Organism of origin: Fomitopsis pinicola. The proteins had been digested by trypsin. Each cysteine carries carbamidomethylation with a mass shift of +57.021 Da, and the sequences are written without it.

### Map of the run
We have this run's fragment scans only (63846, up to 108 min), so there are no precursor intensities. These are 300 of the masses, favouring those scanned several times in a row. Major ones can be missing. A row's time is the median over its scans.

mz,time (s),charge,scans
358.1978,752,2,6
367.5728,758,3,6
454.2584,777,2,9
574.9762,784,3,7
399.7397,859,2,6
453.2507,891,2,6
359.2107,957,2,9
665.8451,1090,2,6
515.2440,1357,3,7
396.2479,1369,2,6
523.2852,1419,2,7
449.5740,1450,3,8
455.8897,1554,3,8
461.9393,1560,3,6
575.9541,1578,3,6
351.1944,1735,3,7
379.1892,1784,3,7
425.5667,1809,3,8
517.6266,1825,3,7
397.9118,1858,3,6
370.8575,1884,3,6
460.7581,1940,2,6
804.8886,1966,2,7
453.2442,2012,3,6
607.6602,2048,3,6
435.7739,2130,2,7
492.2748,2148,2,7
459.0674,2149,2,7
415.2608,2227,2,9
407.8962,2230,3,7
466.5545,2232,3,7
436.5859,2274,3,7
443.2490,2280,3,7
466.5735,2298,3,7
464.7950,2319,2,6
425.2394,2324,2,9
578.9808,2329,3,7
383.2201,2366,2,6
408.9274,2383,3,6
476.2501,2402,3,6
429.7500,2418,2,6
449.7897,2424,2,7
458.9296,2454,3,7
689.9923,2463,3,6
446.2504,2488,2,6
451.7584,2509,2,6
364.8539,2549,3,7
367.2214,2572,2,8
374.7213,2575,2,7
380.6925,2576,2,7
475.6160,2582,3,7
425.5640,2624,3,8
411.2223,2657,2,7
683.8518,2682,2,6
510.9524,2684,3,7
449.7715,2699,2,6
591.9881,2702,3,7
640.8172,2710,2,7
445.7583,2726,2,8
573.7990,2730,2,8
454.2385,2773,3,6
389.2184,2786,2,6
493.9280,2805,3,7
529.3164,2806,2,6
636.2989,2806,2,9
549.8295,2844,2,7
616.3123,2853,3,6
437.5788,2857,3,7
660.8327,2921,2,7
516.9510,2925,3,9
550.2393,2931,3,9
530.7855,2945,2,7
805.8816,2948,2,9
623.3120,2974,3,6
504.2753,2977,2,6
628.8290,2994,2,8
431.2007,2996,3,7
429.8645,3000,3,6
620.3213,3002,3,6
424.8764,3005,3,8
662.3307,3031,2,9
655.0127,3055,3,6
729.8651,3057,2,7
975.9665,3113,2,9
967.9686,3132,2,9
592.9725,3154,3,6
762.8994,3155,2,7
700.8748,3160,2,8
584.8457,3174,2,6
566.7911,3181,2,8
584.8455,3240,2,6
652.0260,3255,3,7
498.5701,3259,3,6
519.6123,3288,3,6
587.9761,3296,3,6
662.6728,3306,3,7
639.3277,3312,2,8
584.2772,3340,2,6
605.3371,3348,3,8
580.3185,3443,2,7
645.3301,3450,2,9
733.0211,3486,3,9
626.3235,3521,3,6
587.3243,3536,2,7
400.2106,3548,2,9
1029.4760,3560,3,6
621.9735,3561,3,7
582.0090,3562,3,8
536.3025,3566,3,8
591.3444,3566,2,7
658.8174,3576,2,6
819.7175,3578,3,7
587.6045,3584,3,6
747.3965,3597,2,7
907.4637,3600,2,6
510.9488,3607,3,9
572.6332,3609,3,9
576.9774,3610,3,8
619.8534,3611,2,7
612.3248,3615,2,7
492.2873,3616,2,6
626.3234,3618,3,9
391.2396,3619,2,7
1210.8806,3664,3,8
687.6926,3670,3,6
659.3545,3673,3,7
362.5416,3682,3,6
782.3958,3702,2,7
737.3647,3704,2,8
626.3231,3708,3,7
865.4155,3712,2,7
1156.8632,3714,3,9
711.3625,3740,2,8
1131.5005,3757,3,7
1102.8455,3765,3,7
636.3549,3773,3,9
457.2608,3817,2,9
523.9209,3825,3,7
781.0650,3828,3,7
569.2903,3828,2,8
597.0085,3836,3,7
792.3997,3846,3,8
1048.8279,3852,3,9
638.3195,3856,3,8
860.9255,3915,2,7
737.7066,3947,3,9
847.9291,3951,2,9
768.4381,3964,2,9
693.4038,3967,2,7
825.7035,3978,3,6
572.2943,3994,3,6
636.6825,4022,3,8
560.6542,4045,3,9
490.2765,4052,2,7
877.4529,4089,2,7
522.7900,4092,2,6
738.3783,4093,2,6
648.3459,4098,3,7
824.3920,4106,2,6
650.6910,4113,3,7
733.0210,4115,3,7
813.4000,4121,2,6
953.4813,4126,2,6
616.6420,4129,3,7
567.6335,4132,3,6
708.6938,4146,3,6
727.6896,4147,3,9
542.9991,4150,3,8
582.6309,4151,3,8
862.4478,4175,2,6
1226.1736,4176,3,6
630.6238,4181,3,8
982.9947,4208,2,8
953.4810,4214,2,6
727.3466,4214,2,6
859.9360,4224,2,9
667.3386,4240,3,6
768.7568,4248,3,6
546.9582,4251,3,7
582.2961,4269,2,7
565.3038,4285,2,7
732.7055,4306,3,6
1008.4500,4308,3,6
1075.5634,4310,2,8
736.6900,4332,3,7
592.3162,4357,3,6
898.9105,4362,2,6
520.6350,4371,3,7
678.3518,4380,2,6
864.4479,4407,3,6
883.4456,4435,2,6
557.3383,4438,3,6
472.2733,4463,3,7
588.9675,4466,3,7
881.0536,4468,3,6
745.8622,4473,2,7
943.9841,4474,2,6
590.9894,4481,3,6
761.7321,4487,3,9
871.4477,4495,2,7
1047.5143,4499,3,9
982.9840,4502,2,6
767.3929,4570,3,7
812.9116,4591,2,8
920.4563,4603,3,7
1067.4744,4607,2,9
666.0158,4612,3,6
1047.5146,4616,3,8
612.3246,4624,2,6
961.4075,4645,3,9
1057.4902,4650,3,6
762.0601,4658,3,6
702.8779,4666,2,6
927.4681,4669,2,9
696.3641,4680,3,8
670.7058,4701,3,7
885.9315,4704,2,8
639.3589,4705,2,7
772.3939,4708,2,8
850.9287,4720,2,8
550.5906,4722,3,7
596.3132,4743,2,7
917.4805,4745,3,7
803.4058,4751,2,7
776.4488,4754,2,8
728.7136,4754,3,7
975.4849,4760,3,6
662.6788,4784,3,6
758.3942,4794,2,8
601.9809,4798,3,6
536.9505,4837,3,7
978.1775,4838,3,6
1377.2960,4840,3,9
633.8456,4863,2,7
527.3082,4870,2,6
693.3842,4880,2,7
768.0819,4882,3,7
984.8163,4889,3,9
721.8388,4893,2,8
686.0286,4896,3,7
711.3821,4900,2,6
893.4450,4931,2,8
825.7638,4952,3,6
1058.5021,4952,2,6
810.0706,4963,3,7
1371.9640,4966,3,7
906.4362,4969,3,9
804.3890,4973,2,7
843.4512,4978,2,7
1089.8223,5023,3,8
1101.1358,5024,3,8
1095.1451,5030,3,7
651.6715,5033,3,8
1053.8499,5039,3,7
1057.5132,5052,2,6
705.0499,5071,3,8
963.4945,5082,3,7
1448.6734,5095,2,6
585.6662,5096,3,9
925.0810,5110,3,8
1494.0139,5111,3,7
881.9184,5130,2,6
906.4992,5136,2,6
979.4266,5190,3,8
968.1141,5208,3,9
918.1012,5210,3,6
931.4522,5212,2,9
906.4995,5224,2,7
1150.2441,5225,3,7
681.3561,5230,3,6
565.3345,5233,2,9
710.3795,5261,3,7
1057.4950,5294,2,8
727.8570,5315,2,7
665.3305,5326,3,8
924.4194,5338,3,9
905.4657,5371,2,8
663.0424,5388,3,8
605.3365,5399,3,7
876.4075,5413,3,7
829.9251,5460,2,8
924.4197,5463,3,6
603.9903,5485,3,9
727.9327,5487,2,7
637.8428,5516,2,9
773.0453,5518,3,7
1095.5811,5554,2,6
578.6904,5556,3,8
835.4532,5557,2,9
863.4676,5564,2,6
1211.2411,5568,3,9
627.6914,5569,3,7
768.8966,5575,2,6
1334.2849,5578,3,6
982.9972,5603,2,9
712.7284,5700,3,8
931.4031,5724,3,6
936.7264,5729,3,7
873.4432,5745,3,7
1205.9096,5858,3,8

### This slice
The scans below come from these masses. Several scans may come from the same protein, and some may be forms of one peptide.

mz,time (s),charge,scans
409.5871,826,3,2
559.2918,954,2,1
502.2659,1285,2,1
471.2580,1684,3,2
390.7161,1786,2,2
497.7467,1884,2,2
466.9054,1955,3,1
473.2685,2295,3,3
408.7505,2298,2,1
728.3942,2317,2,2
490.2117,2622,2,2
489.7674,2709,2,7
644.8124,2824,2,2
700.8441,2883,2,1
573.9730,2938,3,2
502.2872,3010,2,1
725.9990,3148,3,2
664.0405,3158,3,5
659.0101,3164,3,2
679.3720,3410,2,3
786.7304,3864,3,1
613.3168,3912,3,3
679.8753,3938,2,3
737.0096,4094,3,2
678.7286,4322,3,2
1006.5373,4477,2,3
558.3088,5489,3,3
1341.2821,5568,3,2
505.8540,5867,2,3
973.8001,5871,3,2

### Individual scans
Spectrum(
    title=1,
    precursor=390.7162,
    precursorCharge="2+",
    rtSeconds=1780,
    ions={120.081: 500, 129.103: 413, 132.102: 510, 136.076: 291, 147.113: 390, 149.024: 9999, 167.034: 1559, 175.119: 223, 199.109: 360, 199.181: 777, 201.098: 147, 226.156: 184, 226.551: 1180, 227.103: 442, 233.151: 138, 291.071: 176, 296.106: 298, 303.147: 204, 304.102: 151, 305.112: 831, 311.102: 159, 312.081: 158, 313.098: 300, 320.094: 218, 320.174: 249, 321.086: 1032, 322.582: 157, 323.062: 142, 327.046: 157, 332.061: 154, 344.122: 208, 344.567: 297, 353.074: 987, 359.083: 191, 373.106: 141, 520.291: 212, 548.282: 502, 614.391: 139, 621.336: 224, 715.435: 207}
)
Marked peaks: none
Best candidate: no reliable match

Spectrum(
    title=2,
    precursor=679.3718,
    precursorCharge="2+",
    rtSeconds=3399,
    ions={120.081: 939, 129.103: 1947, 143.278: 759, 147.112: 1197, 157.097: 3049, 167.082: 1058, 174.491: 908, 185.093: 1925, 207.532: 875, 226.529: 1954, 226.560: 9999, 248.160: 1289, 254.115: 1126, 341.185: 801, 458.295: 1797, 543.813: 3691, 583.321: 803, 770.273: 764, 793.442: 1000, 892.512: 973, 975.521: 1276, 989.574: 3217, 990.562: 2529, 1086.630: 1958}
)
Marked peaks:
| m/z | ion |
|---|---|
| 147.112 | y1+ +K |
| 248.160 | y2+ +T |
| 458.295 | y4+ +PL |
| 793.442 | y7+ +FST |
| 892.512 | y8+ +V |
| 989.574 | y9+ +P |
| 1086.630 | y10+ +P |
| 543.813 | y10++ |
| 185.093 | b2+ +PS |
| 129.103 | y1-H2O+ |
| 167.082 | b2-H2O+ |
| 254.115 | b3-H2O+ |
| 157.097 | a2+ |
| 120.081 | F immonium |
Best candidate: PSSPPVFSTPLTK
Est. probability: 99%
Source protein: Uncharacterized protein (FOMPIDRAFT_1021091, S8ESN2, Fomitopsis schrenkii)

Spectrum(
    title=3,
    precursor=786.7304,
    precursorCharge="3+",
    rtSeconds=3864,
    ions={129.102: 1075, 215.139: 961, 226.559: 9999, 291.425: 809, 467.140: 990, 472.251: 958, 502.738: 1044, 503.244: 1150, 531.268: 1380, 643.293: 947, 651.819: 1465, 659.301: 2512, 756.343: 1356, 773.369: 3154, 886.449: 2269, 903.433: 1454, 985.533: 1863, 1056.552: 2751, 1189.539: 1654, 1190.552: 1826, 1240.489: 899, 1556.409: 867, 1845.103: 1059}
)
Marked peaks:
| m/z | ion |
|---|---|
| 531.268 | y6+ |
| 773.369 | y8+ +NQ |
| 886.449 | y9+ +L |
| 985.533 | y10+ +V |
| 1056.552 | y11+ +A |
| 659.301 | b5+ |
| 756.343 | b6+ +P |
| 502.738 | b8++ +FT |
| 1189.539 | b10+ +AN |
| 651.819 | b11++ +I |
| 643.293 | b11-NH3++ |
| 503.244 | b8++ iso1 |
| 1190.552 | b10+ iso1 |
Best candidate: RMQENPFTANIAVLNQGAGGNR
Est. probability: 90%
Source protein: Extracellular GDSL-like lipase/acylhydrolase (FOMPIDRAFT_129123, S8FE25, Fomitopsis schrenkii)

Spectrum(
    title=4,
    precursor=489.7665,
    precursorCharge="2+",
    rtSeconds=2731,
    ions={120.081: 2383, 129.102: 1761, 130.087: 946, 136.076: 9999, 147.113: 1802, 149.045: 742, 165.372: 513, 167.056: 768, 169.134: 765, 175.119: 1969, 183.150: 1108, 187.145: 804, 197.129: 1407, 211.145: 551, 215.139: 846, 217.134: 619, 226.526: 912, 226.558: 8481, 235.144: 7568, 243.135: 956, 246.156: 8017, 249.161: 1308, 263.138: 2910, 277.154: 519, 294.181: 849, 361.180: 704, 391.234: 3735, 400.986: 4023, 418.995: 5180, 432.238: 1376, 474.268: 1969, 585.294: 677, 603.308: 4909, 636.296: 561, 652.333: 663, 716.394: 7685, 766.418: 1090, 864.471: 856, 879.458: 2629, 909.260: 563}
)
Marked peaks:
| m/z | ion |
|---|---|
| 175.119 | y1+ +R |
| 246.156 | y2+ +A |
| 361.180 | y3+ +D |
| 474.268 | y4+ +I |
| 603.308 | y5+ +E |
| 716.394 | y6+ +I |
| 879.458 | y7+ +Y |
| 263.138 | b2+ +VY |
| 585.294 | y5-H2O+ |
| 235.144 | a2+ |
| 215.139 | int(IE-CO) |
| 243.135 | int(IE) |
| 249.161 | int(YI-CO) |
| 277.154 | int(YI) |
| 136.076 | Y immonium |
Best candidate: VYIEIDAR
Est. probability: 95%
Source protein: Hyaluronan/mRNA-binding protein domain-containing protein (FOMPIDRAFT_1021960, S8EJ80, Fomitopsis schrenkii)

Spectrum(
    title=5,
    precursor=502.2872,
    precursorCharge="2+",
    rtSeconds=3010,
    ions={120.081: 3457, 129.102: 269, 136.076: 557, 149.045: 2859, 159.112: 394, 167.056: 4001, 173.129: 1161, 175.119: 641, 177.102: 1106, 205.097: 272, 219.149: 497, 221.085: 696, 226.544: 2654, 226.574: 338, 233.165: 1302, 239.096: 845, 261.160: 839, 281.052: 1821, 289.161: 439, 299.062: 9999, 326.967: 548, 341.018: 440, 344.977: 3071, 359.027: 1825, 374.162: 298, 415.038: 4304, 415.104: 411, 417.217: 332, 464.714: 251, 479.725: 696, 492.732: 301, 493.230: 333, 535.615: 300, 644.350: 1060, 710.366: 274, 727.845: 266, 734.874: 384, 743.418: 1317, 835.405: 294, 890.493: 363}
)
Marked peaks:
| m/z | ion |
|---|---|
| 175.119 | y1+ +R |
| 289.161 | y3+ +GG |
| 417.217 | y4+ +Q |
| 644.350 | y6+ +NL |
| 743.418 | y7+ +V |
| 890.493 | y8+ +F |
| 261.160 | b2+ +LF |
| 233.165 | a2+ |
| 120.081 | F immonium |
Best candidate: LFVNLQGGR
Est. probability: 99%
Source protein: Small nuclear ribonucleoprotein G (DAEQUDRAFT_665797, A0A165S6F0, Daedalea quercina)

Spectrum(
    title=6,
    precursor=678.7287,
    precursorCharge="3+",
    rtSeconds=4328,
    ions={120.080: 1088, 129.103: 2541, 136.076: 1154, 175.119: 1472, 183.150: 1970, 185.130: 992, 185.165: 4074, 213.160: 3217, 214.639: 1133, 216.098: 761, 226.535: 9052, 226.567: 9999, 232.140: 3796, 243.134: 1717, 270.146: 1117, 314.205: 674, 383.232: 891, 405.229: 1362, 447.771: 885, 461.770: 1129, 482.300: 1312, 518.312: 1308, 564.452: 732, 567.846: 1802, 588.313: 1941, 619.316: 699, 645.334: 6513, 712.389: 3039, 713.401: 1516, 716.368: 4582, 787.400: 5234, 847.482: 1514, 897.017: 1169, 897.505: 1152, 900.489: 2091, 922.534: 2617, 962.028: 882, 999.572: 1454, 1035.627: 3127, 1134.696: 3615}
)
Marked peaks:
| m/z | ion |
|---|---|
| 175.119 | y1+ +R |
| 232.140 | y2+ +G |
| 588.313 | y6+ |
| 645.334 | y7+ +G |
| 716.368 | y8+ +A |
| 787.400 | y9+ +A |
| 900.489 | y10+ +I |
| 999.572 | y11+ +V |
| 712.389 | b7+ |
| 405.229 | b8++ +P |
| 922.534 | b9+ +I |
| 461.770 | b9++ |
| 1035.627 | b10+ +I |
| 518.312 | b10++ |
| 1134.696 | b11+ +V |
| 567.846 | b11++ |
| 185.130 | int(IA) |
| 185.165 | int(IV-CO) |
| 213.160 | int(IV) |
Best candidate: KSPLTGQPIIVIAAGGIADGR
Est. probability: 99%
Source protein: Uncharacterized protein (FOMPIDRAFT_1021091, S8ESN2, Fomitopsis schrenkii)

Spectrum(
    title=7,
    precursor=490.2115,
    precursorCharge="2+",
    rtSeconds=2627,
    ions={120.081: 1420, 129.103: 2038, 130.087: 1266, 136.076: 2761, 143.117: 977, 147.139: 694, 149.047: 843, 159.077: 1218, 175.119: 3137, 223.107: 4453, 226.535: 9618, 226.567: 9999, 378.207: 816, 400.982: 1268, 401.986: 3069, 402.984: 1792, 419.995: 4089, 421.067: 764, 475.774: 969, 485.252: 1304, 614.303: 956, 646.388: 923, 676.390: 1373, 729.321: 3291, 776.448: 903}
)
Marked peaks:
| m/z | ion |
|---|---|
| 175.119 | y1+ +R |
| 485.252 | y3+ +YF |
| 614.303 | y4+ +E |
| 729.321 | y5+ +D |
| 223.107 | a2+ |
| 120.081 | F immonium |
| 136.076 | Y immonium |
Best candidate: SYDEYFR
Est. probability: 98%
Source protein: UFD1-domain-containing protein (FOMPIDRAFT_85367, S8F9Y9, Fomitopsis schrenkii)

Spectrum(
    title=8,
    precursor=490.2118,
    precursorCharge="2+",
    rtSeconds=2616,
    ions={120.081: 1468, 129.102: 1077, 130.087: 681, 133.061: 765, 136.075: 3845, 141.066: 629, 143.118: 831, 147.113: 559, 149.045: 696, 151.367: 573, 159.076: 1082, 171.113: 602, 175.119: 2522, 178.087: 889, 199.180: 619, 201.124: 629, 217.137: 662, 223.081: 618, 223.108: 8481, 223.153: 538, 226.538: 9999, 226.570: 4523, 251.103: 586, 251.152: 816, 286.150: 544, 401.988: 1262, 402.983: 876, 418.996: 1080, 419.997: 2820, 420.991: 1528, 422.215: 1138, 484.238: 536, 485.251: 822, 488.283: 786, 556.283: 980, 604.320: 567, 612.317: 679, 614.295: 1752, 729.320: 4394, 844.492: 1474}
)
Same precursor as scan 7 and at about the same time. Shared peaks include that scan's y1+, y3+, y4+ and y5+.
Marked peaks:
| m/z | ion |
|---|---|
| 175.119 | y1+ +R |
| 485.251 | y3+ +YF |
| 614.295 | y4+ +E |
| 729.320 | y5+ +D |
| 251.103 | b2+ +SY |
| 223.108 | a2+ |
| 120.081 | F immonium |
| 136.075 | Y immonium |
Best candidate: SYDEYFR
Est. probability: 95%
Source protein: UFD1-domain-containing protein (FOMPIDRAFT_85367, S8F9Y9, Fomitopsis schrenkii)

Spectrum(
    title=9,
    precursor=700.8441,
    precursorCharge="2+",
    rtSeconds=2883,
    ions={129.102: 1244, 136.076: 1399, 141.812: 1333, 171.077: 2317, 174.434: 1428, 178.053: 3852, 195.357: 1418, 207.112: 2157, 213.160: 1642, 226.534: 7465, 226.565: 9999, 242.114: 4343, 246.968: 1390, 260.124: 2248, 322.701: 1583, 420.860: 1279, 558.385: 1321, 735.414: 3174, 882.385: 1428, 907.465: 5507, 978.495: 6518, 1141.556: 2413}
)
Marked peaks:
| m/z | ion |
|---|---|
| 735.414 | y7+ |
| 907.465 | y9+ +GD |
| 978.495 | y10+ +A |
| 1141.556 | y11+ +Y |
| 260.124 | b3+ +TSA |
| 171.077 | b2-H2O+ |
| 242.114 | b3-H2O+ |
| 136.076 | Y immonium |
Best candidate: TSAYAGDATFIAGR
Est. probability: 90%
Source protein: Carboxylic ester hydrolase (FOMPIDRAFT_50199, S8DPS1, Fomitopsis schrenkii)

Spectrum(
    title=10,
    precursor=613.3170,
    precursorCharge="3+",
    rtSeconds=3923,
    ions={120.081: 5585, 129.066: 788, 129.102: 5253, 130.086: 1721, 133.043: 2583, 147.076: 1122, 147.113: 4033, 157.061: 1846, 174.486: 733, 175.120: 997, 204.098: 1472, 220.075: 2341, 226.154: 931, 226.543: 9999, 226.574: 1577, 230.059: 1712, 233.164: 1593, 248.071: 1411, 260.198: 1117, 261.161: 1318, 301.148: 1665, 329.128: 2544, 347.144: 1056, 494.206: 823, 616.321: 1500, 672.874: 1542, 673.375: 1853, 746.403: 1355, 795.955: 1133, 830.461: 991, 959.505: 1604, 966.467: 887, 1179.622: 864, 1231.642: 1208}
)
Marked peaks: none
Best candidate: unassigned

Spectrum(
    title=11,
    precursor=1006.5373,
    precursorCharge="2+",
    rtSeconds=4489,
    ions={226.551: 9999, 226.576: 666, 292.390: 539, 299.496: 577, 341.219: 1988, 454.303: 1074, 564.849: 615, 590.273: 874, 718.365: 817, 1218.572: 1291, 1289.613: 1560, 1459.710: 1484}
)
Marked peaks:
| m/z | ion |
|---|---|
| 590.273 | y5+ |
| 1218.572 | y11+ |
| 1289.613 | y12+ +A |
| 1459.710 | y14+ +GL |
| 341.219 | b3+ +LIN |
| 454.303 | b4+ +L |
Best candidate: LINLVGLAGETNVQGEEQK
Est. probability: 90%
Source protein: Fructose-1,6-bisphosphatase (FOMPIDRAFT_1024556, S8E531, Fomitopsis schrenkii)

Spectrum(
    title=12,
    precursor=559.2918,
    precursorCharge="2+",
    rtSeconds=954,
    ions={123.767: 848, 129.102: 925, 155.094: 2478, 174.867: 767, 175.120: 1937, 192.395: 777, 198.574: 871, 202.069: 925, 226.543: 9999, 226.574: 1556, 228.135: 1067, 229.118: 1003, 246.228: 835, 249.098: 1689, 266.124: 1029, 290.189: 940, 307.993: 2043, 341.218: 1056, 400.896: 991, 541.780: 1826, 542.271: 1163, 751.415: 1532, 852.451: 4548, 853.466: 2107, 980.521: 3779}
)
Marked peaks:
| m/z | ion |
|---|---|
| 175.120 | y1+ +R |
| 751.415 | y6+ |
| 980.521 | y8+ +QT |
| 266.124 | b2+ +HQ |
| 249.098 | b2-NH3+ |
Best candidate: HQTYVNVTR
Est. probability: 99%
Source protein: Ras-domain-containing protein (DAEQUDRAFT_725863, A0A165R2R7, Daedalea quercina)

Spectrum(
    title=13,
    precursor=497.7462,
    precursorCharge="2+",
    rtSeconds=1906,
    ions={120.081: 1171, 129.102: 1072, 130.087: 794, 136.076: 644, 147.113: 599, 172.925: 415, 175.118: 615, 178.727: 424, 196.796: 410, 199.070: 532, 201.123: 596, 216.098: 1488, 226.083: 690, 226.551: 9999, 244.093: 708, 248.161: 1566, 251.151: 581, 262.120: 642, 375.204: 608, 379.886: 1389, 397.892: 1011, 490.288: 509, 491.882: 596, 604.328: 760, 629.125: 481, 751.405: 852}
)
Marked peaks:
| m/z | ion |
|---|---|
| 147.113 | y1+ +K |
| 248.161 | y2+ +T |
| 490.288 | y4+ +LE |
| 604.328 | y5+ +N |
| 751.405 | y6+ +F |
| 244.093 | b2+ +NE |
| 129.102 | y1-H2O+ |
| 130.087 | y1-NH3+ |
| 226.083 | b2-H2O+ |
| 216.098 | a2+ |
| 375.204 | int(FNL) |
| 120.081 | F immonium |
Best candidate: NEFNLETK
Est. probability: 99%
Source protein: Ras-domain-containing protein (DAEQUDRAFT_725863, A0A165R2R7, Daedalea quercina)

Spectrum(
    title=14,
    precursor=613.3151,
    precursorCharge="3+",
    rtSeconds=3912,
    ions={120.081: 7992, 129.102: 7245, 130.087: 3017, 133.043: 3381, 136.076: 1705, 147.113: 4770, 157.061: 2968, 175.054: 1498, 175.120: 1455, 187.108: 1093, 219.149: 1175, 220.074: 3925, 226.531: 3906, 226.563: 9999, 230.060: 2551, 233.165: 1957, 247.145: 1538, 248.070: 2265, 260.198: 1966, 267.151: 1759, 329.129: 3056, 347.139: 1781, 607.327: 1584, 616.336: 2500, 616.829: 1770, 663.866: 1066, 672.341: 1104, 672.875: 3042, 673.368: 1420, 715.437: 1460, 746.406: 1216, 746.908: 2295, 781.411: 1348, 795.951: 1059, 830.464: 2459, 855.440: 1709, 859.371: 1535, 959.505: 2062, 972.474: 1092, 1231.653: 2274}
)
Marked peaks: none
Best candidate: not identified

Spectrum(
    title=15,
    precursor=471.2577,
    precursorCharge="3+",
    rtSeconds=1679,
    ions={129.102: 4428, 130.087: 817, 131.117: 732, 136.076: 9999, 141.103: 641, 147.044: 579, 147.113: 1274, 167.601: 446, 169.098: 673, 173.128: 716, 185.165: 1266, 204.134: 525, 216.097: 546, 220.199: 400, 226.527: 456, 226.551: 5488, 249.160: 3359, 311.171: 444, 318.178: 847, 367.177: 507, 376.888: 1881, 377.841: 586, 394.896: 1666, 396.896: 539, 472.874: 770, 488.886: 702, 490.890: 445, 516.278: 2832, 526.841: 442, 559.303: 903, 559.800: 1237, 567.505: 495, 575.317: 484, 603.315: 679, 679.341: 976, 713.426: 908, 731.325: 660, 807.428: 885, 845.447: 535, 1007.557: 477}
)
Marked peaks:
| m/z | ion |
|---|---|
| 147.113 | y1+ +K |
| 204.134 | y2+ +G |
| 318.178 | y3+ +N |
| 516.278 | y5+ +PT |
| 679.341 | y6+ +Y |
| 1007.557 | y9+ +SIK |
| 129.102 | y1-H2O+ |
| 130.087 | y1-NH3+ |
| 559.303 | y10-H2O++ |
| 559.800 | y10-NH3++ |
| 249.160 | a2+ |
| 216.097 | int(QS) |
| 136.076 | Y immonium |
Best candidate: YLQSIKYPTNGK
Est. probability: 99%
Source protein: Fructose-1,6-bisphosphatase (FOMPIDRAFT_1024556, S8E531, Fomitopsis schrenkii)

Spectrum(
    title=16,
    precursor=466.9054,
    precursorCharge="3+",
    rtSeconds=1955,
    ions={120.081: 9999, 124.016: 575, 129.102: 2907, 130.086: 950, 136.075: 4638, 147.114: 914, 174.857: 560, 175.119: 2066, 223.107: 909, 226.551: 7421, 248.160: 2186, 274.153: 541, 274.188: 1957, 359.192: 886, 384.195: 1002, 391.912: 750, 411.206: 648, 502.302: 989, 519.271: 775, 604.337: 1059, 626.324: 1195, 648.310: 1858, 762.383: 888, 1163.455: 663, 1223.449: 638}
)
Relative to scan 13, this peptide measures about 404.22 Da heavier. Shared peaks include scan 13's y1+, y2+ and y5+. Shifted by that mass: that scan's b2+ to 648.310 (b5+ here).
Marked peaks:
| m/z | ion |
|---|---|
| 147.114 | y1+ +K |
| 248.160 | y2+ +T |
| 604.337 | y5+ +NLE |
| 626.324 | y10++ |
| 519.271 | b4+ |
| 648.310 | b5+ +E |
| 129.102 | y1-H2O+ |
| 130.086 | y1-NH3+ |
| 359.192 | y3-H2O+ |
| 120.081 | F immonium |
Best candidate: FTRNEFNLETK
Est. probability: 99%
Source protein: Ras-domain-containing protein (DAEQUDRAFT_725863, A0A165R2R7, Daedalea quercina)

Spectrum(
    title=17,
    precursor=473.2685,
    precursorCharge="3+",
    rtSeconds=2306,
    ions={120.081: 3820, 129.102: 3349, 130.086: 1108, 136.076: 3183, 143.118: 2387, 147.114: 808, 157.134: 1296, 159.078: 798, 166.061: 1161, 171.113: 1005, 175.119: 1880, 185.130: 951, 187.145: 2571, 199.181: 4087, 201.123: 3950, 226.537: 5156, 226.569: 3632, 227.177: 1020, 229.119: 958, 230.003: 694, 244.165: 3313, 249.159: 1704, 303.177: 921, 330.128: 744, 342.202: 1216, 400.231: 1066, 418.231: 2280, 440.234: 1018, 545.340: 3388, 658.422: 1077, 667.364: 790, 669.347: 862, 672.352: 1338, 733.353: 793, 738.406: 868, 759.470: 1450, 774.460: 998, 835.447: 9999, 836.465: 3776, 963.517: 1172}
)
Marked peaks:
| m/z | ion |
|---|---|
| 175.119 | y1+ +R |
| 303.177 | y2+ +Q |
| 440.234 | y3+ +H |
| 667.364 | y5+ +NI |
| 738.406 | y6+ +A |
| 835.447 | y7+ +P |
| 418.231 | y7++ |
| 963.517 | y8+ +Q |
| 227.177 | b2+ +IL |
| 342.202 | b3+ +D |
| 199.181 | a2+ |
Best candidate: ILDIQPANIHQR
Est. probability: 99%
Source protein: Fructose-1,6-bisphosphatase (FOMPIDRAFT_1024556, S8E531, Fomitopsis schrenkii)

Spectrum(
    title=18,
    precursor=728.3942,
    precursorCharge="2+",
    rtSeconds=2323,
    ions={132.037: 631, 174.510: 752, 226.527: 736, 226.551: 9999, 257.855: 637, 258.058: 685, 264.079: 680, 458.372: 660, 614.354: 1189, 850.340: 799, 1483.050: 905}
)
Marked peaks:
| m/z | ion |
|---|---|
| 614.354 | y6+ |
Best candidate: EGDAIRVTGAELPK
Est. probability: 60%
Source protein: UFD1-domain-containing protein (FOMPIDRAFT_85367, S8F9Y9, Fomitopsis schrenkii), if the peptide is right

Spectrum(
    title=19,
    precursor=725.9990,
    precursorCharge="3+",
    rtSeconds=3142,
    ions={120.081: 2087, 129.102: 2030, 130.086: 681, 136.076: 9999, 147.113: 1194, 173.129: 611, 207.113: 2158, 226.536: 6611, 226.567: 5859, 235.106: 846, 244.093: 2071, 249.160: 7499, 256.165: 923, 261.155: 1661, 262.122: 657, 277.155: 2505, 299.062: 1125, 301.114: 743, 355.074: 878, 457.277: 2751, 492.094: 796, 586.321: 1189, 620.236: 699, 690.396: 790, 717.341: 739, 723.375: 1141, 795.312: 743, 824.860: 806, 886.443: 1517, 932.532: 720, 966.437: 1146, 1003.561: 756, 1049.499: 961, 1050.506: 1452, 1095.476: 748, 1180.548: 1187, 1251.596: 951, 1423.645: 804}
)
Marked peaks:
| m/z | ion |
|---|---|
| 147.113 | y1+ +K |
| 261.155 | y2+ +N |
| 457.277 | y4+ +PV |
| 586.321 | y5+ +E |
| 723.375 | y6+ +H |
| 886.443 | y7+ +Y |
| 1049.499 | y8+ +Y |
| 1180.548 | y9+ +M |
| 1251.596 | y10+ +A |
| 277.155 | b2+ +IY |
| 129.102 | y1-H2O+ |
| 130.086 | y1-NH3+ |
| 824.860 | y14-NH3++ |
| 249.160 | a2+ |
| 207.113 | int(SF-CO) |
| 235.106 | int(SF) |
| 244.093 | int(NE) |
| 301.114 | int(NEG) |
| 120.081 | F immonium |
| 136.076 | Y immonium |
Best candidate: IYSFNEGNAMYYHEPVNK
Est. probability: 99%
Source protein: Fructose-1,6-bisphosphatase (FOMPIDRAFT_1024556, S8E531, Fomitopsis schrenkii)

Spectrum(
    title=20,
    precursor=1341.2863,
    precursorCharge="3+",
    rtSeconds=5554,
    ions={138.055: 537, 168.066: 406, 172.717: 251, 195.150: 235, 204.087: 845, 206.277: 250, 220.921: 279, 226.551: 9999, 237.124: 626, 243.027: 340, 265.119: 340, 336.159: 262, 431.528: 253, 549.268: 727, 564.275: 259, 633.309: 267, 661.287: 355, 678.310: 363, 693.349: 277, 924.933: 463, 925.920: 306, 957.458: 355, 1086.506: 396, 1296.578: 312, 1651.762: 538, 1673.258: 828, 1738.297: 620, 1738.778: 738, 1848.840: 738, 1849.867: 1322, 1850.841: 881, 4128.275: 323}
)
Marked peaks: none
Best candidate: unknown

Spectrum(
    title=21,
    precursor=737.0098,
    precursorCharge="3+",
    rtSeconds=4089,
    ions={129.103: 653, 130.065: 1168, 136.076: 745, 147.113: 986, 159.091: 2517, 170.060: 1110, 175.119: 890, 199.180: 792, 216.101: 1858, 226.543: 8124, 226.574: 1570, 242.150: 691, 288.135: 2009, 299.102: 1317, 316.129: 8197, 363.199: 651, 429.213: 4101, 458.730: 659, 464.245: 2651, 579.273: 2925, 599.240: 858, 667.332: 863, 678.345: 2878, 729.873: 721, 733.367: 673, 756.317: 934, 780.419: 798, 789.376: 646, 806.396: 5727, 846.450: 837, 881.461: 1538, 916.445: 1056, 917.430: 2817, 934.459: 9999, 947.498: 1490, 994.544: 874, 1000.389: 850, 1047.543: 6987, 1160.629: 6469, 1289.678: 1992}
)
Marked peaks:
| m/z | ion |
|---|---|
| 147.113 | y1+ +K |
| 667.332 | y5+ |
| 780.419 | y6+ +L |
| 881.461 | y7+ +T |
| 994.544 | y8+ +L |
| 756.317 | b6+ |
| 1000.389 | b8+ +ED |
| 129.103 | y1-H2O+ |
| 599.240 | b10-H2O++ |
| 136.076 | Y immonium |
Best candidate: DREPEEEDNTLTLDEYLK
Est. probability: 90%
Source protein: Hyaluronan/mRNA-binding protein domain-containing protein (FOMPIDRAFT_1021960, S8EJ80, Fomitopsis schrenkii)

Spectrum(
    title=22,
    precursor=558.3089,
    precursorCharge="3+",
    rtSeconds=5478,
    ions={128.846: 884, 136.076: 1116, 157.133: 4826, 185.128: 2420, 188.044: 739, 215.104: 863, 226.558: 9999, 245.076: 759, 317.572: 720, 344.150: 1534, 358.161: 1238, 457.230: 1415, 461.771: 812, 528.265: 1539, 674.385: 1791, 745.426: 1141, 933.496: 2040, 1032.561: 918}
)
Marked peaks:
| m/z | ion |
|---|---|
| 674.385 | y6+ |
| 745.426 | y7+ +A |
| 933.496 | y9+ +ST |
| 1032.561 | y10+ +V |
| 185.128 | b2+ +AI |
| 528.265 | b5+ +VDE |
| 157.133 | a2+ |
| 215.104 | int(VD) |
| 245.076 | int(DE) |
| 358.161 | int(DEL) |
| 457.230 | int(IVDE) |
Best candidate: AIVDELVSTAAQSLQK
Est. probability: 90%
Source protein: Uncharacterized protein (FOMPIDRAFT_1021091, S8ESN2, Fomitopsis schrenkii)

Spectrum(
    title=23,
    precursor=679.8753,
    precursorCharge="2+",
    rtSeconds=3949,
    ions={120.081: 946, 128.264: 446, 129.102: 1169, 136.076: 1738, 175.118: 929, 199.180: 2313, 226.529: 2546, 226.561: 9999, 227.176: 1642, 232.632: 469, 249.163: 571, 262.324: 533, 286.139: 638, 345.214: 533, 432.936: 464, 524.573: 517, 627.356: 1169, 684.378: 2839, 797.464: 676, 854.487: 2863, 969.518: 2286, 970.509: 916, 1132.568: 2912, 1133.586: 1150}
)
Marked peaks:
| m/z | ion |
|---|---|
| 175.118 | y1+ +R |
| 627.356 | y6+ |
| 684.378 | y7+ +G |
| 797.464 | y8+ +L |
| 854.487 | y9+ +G |
| 969.518 | y10+ +D |
| 1132.568 | y11+ +Y |
| 227.176 | b2+ +IL |
| 199.180 | a2+ |
| 286.139 | int(DGL) |
| 136.076 | Y immonium |
Best candidate: ILYDGLGPNALGR
Est. probability: 99%
Source protein: Extracellular GDSL-like lipase/acylhydrolase (FOMPIDRAFT_129123, S8FE25, Fomitopsis schrenkii)

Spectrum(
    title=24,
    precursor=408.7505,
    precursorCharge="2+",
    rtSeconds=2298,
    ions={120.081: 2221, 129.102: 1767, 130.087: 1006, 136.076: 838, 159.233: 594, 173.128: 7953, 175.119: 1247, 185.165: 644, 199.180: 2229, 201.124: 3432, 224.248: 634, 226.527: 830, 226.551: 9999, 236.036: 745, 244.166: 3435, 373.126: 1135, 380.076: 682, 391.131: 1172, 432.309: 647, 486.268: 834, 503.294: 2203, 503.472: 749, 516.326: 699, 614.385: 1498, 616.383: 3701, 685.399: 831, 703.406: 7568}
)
Marked peaks: none
Best candidate: unassigned

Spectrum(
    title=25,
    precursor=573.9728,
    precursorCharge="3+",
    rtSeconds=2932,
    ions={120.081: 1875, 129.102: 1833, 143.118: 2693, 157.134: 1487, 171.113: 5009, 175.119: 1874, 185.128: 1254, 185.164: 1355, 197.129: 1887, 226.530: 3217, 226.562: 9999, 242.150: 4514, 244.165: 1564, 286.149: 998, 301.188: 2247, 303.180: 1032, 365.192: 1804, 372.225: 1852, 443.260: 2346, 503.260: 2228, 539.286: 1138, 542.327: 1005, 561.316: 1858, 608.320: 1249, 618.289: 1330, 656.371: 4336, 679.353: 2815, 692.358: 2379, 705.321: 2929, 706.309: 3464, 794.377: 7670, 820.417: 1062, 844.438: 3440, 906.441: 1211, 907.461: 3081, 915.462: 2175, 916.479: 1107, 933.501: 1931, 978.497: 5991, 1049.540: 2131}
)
Marked peaks:
| m/z | ion |
|---|---|
| 244.165 | y2+ +PK |
| 301.188 | y3+ +G |
| 372.225 | y4+ +A |
| 443.260 | y5+ +A |
| 542.327 | y6+ +V |
| 656.371 | y7+ +N |
| 844.438 | y9+ +GM |
| 915.462 | y10+ +A |
| 365.192 | b3+ +INH |
| 561.316 | b5+ +PV |
| 692.358 | b6+ +M |
| 933.501 | b9+ +LAG |
| 129.102 | y1-H2O+ |
| 916.479 | b9-NH3+ |
Best candidate: INHPVMLAGMNVAAGPK
Est. probability: 99%
Source protein: Uncharacterized protein (FOMPIDRAFT_1021091, S8ESN2, Fomitopsis schrenkii)
Likely also present: VAALDANAFTR (2+), giving b2+ 171.113, y1+ 175.119, b3+ 242.150, y6+ 679.353, y7+ 794.377, y8+ 907.461, y9+ 978.497, y10+ 1049.540

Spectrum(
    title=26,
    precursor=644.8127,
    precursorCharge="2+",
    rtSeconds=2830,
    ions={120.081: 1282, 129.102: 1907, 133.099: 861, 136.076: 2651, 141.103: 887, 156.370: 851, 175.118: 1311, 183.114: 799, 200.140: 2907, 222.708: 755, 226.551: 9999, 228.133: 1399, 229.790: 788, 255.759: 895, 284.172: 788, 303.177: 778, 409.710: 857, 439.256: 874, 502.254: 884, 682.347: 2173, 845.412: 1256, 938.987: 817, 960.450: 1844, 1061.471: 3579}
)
Marked peaks:
| m/z | ion |
|---|---|
| 175.118 | y1+ +R |
| 682.347 | y6+ |
| 845.412 | y7+ +Y |
| 960.450 | y8+ +D |
| 228.133 | b2+ +NL |
| 502.254 | y5-NH3+ |
| 200.140 | a2+ |
| 136.076 | Y immonium |
Best candidate: NLTDYYVSSAR
Est. probability: 99%
Source protein: Kinesin-domain-containing protein (DAEQUDRAFT_728724, A0A165P3W7, Daedalea quercina)

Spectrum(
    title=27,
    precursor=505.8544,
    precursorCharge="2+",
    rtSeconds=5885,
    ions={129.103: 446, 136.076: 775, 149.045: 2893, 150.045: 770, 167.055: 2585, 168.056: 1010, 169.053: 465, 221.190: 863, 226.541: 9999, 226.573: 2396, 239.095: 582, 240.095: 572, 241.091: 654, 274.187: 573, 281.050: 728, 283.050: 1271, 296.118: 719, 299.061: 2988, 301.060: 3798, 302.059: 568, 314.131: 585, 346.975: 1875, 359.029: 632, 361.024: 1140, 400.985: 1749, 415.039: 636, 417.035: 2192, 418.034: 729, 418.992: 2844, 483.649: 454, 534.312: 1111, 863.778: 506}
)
Marked peaks: none
Best candidate: unassigned

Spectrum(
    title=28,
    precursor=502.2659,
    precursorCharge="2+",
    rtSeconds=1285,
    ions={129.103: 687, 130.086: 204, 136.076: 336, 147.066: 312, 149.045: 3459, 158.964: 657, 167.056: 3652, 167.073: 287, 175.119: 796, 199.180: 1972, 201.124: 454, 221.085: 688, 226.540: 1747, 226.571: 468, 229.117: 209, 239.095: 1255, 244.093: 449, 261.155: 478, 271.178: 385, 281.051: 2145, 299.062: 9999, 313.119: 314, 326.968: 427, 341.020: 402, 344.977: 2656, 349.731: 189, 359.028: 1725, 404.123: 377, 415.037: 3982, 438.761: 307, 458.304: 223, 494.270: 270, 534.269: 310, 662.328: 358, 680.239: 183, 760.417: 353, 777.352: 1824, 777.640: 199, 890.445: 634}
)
Marked peaks:
| m/z | ion |
|---|---|
| 261.155 | y2+ +NK |
| 534.269 | y4+ +CL |
| 662.328 | y5+ +Q |
| 777.352 | y6+ +D |
| 890.445 | y7+ +I |
| 129.103 | y1-H2O+ |
| 130.086 | y1-NH3+ |
| 199.180 | a2+ |
Best candidate: IIDQCLNK
Est. probability: 90%
Source protein: NADH-quinone oxidoreductase subunit D domain-containing protein (FOMPIDRAFT_1014731, S8FQE8, Fomitopsis schrenkii)

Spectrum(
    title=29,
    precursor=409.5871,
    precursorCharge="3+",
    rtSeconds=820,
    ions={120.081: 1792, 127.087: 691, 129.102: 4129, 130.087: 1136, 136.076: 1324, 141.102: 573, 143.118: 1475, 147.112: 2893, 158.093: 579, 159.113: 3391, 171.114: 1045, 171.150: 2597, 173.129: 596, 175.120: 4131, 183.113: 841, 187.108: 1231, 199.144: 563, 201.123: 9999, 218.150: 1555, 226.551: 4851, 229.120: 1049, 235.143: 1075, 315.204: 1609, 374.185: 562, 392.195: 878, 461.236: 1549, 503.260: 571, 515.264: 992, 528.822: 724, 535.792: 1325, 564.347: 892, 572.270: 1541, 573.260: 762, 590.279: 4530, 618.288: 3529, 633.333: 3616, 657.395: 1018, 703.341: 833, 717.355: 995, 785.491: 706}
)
Marked peaks:
| m/z | ion |
|---|---|
| 147.112 | y1+ +K |
| 218.150 | y2+ +A |
| 315.204 | y3+ +P |
| 657.395 | y6+ +DVK |
| 785.491 | y7+ +K |
| 528.822 | y10++ +ASI |
| 564.347 | y11++ +A |
| 171.114 | b2+ +VA |
| 129.102 | y1-H2O+ |
| 130.087 | y1-NH3+ |
| 201.123 | y2-NH3+ |
| 143.118 | a2+ |
Best candidate: VAASIKDVKPAK
Est. probability: 99%
Source protein: Uncharacterized protein (FOMPIDRAFT_1021091, S8ESN2, Fomitopsis schrenkii)

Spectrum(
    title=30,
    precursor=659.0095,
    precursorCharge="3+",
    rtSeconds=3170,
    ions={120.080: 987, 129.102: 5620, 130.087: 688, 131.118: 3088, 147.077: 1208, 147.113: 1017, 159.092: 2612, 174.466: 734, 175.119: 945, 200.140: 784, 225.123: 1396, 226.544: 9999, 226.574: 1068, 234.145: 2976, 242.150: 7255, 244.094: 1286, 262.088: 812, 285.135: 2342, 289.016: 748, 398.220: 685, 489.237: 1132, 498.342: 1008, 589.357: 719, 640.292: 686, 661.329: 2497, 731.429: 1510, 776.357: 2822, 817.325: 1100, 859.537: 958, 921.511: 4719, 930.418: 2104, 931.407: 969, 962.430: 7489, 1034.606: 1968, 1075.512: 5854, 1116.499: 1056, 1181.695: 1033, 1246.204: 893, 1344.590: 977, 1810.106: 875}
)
Marked peaks:
| m/z | ion |
|---|---|
| 147.113 | y1+ +K |
| 234.145 | y2+ +S |
| 731.429 | y7+ |
| 859.537 | y8+ +K |
| 200.140 | b2+ +KA |
| 817.325 | b8+ |
| 930.418 | b9+ +I |
| 1116.499 | b10+ +W |
| 129.102 | y1-H2O+ |
| 130.087 | y1-NH3+ |
| 159.092 | W immonium |
Best candidate: KANEGDDSIWKDAVLVSK
Est. probability: 90%
Source protein: Hyaluronan/mRNA-binding protein domain-containing protein (FOMPIDRAFT_1021960, S8EJ80, Fomitopsis schrenkii)
Likely also present: LQLWDTAGQER (2+), giving y1+ 175.119, b2+ 242.150, y6+ 661.329, y7+ 776.357, y8+ 962.430, y9+ 1075.512

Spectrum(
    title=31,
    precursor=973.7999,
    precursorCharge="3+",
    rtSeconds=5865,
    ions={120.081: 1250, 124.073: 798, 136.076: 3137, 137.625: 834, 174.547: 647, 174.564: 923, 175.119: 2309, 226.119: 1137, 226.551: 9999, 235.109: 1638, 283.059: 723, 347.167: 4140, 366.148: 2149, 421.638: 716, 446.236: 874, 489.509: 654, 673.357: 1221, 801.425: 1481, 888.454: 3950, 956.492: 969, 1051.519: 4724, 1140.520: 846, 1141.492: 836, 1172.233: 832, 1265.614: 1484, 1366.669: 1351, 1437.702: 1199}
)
Marked peaks:
| m/z | ion |
|---|---|
| 175.119 | y1+ +R |
| 347.167 | y3+ +GD |
| 446.236 | y4+ +V |
| 673.357 | y6+ +QV |
| 801.425 | y7+ +Q |
| 888.454 | y8+ +S |
| 1051.519 | y9+ +Y |
| 1265.614 | y11+ +DV |
| 1366.669 | y12+ +T |
| 1437.702 | y13+ +A |
| 235.109 | b2+ +YA |
| 366.148 | b3+ +M |
| 120.081 | F immonium |
| 136.076 | Y immonium |
Best candidate: YAMIFEGVNDIGTAATDVYSQQVVGDR
Est. probability: 99%
Source protein: Extracellular GDSL-like lipase/acylhydrolase (FOMPIDRAFT_129123, S8FE25, Fomitopsis schrenkii)

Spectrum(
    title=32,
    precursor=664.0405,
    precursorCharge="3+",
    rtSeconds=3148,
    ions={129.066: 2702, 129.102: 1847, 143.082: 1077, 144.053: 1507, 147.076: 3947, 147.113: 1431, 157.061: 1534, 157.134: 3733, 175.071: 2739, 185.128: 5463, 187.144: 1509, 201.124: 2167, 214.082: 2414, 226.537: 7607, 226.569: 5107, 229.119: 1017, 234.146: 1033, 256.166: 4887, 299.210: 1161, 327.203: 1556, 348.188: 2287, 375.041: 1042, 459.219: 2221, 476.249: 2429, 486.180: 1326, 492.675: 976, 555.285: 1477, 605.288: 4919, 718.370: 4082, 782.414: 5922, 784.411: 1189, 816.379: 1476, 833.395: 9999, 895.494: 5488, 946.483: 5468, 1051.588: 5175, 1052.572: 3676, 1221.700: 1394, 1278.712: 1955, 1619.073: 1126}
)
Marked peaks:
| m/z | ion |
|---|---|
| 147.113 | y1+ +K |
| 555.285 | y5+ |
| 782.414 | y8+ +GGI |
| 895.494 | y9+ +I |
| 1051.588 | y11+ +GV |
| 1221.700 | y13+ +GI |
| 1278.712 | y14+ +G |
| 185.128 | b2+ +LA |
| 256.166 | b3+ +A |
| 327.203 | b4+ +A |
| 129.102 | y1-H2O+ |
| 157.134 | a2+ |
Best candidate: LAAAVTNAGGIGVIGGIHSSPK
Est. probability: 90%
Source protein: Uncharacterized protein (FOMPIDRAFT_1021091, S8ESN2, Fomitopsis schrenkii)

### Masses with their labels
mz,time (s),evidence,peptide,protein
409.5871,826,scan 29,VAASIKDVKPAK,Uncharacterized protein (S8ESN2)
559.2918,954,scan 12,HQTYVNVTR,Ras-domain-containing protein (A0A165R2R7)
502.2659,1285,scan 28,IIDQCLNK,NADH-quinone oxidoreductase subunit D domain-containing protein (S8FQE8)
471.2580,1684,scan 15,YLQSIKYPTNGK,"Fructose-1,6-bisphosphatase (S8E531)"
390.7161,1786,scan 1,unknown,-
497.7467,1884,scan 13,NEFNLETK,Ras-domain-containing protein (A0A165R2R7)
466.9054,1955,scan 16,FTRNEFNLETK,Ras-domain-containing protein (A0A165R2R7)
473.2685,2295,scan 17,ILDIQPANIHQR,"Fructose-1,6-bisphosphatase (S8E531)"
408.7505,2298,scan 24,unknown,-
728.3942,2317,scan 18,EGDAIRVTGAELPK (uncertain),"UFD1-domain-containing protein (S8F9Y9), if the peptide is right"
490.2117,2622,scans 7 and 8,SYDEYFR,UFD1-domain-containing protein (S8F9Y9)
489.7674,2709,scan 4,VYIEIDAR,Hyaluronan/mRNA-binding protein domain-containing protein (S8EJ80)
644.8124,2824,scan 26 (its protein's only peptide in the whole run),NLTDYYVSSAR,Kinesin-domain-containing protein (A0A165P3W7) (rests on one peptide)
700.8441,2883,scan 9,TSAYAGDATFIAGR,Carboxylic ester hydrolase (S8DPS1)
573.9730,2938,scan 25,INHPVMLAGMNVAAGPK,Uncharacterized protein (S8ESN2)
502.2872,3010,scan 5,LFVNLQGGR,Small nuclear ribonucleoprotein G (A0A165S6F0)
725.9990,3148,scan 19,IYSFNEGNAMYYHEPVNK,"Fructose-1,6-bisphosphatase (S8E531)"
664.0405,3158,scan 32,LAAAVTNAGGIGVIGGIHSSPK,Uncharacterized protein (S8ESN2)
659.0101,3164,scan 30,KANEGDDSIWKDAVLVSK,Hyaluronan/mRNA-binding protein domain-containing protein (S8EJ80)
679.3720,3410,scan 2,PSSPPVFSTPLTK,Uncharacterized protein (S8ESN2)
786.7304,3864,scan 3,RMQENPFTANIAVLNQGAGGNR,Extracellular GDSL-like lipase/acylhydrolase (S8FE25)
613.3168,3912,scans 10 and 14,unknown,-
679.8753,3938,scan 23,ILYDGLGPNALGR,Extracellular GDSL-like lipase/acylhydrolase (S8FE25)
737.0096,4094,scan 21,DREPEEEDNTLTLDEYLK,Hyaluronan/mRNA-binding protein domain-containing protein (S8EJ80)
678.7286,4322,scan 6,KSPLTGQPIIVIAAGGIADGR,Uncharacterized protein (S8ESN2)
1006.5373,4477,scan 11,LINLVGLAGETNVQGEEQK,"Fructose-1,6-bisphosphatase (S8E531)"
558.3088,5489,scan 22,AIVDELVSTAAQSLQK,Uncharacterized protein (S8ESN2)
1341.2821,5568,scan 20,unknown,-
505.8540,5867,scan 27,unknown,-
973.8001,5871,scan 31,YAMIFEGVNDIGTAATDVYSQQVVGDR,Extracellular GDSL-like lipase/acylhydrolase (S8FE25)

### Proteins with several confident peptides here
- Scans 2, 6, 22, 25, 29 and 32: 6 peptides of Uncharacterized protein (FOMPIDRAFT_1021091, S8ESN2, Fomitopsis schrenkii). These scans cover residues 2-14, 18-56, 190-210 and 315-342 of its 358 residues.
- Scans 3, 23 and 31: 3 peptides of Extracellular GDSL-like lipase/acylhydrolase (FOMPIDRAFT_129123, S8FE25, Fomitopsis schrenkii). These scans cover residues 216-250 and 263-289 of its 387 residues.
- Scans 4, 21 and 30: 3 peptides of Hyaluronan/mRNA-binding protein domain-containing protein (FOMPIDRAFT_1021960, S8EJ80, Fomitopsis schrenkii). These scans cover residues 212-229, 246-263 and 292-299 of its 363 residues.
- Scans 11, 15, 17 and 19: 4 peptides of Fructose-1,6-bisphosphatase (FOMPIDRAFT_1024556, S8E531, Fomitopsis schrenkii). These scans cover residues 56-74, 211-240 and 305-316 of its 343 residues.
- Scans 12, 13 and 16: 3 peptides of Ras-domain-containing protein (DAEQUDRAFT_725863, A0A165R2R7, Daedalea quercina). These scans cover residues 30-40 and 95-103 of its 212 residues.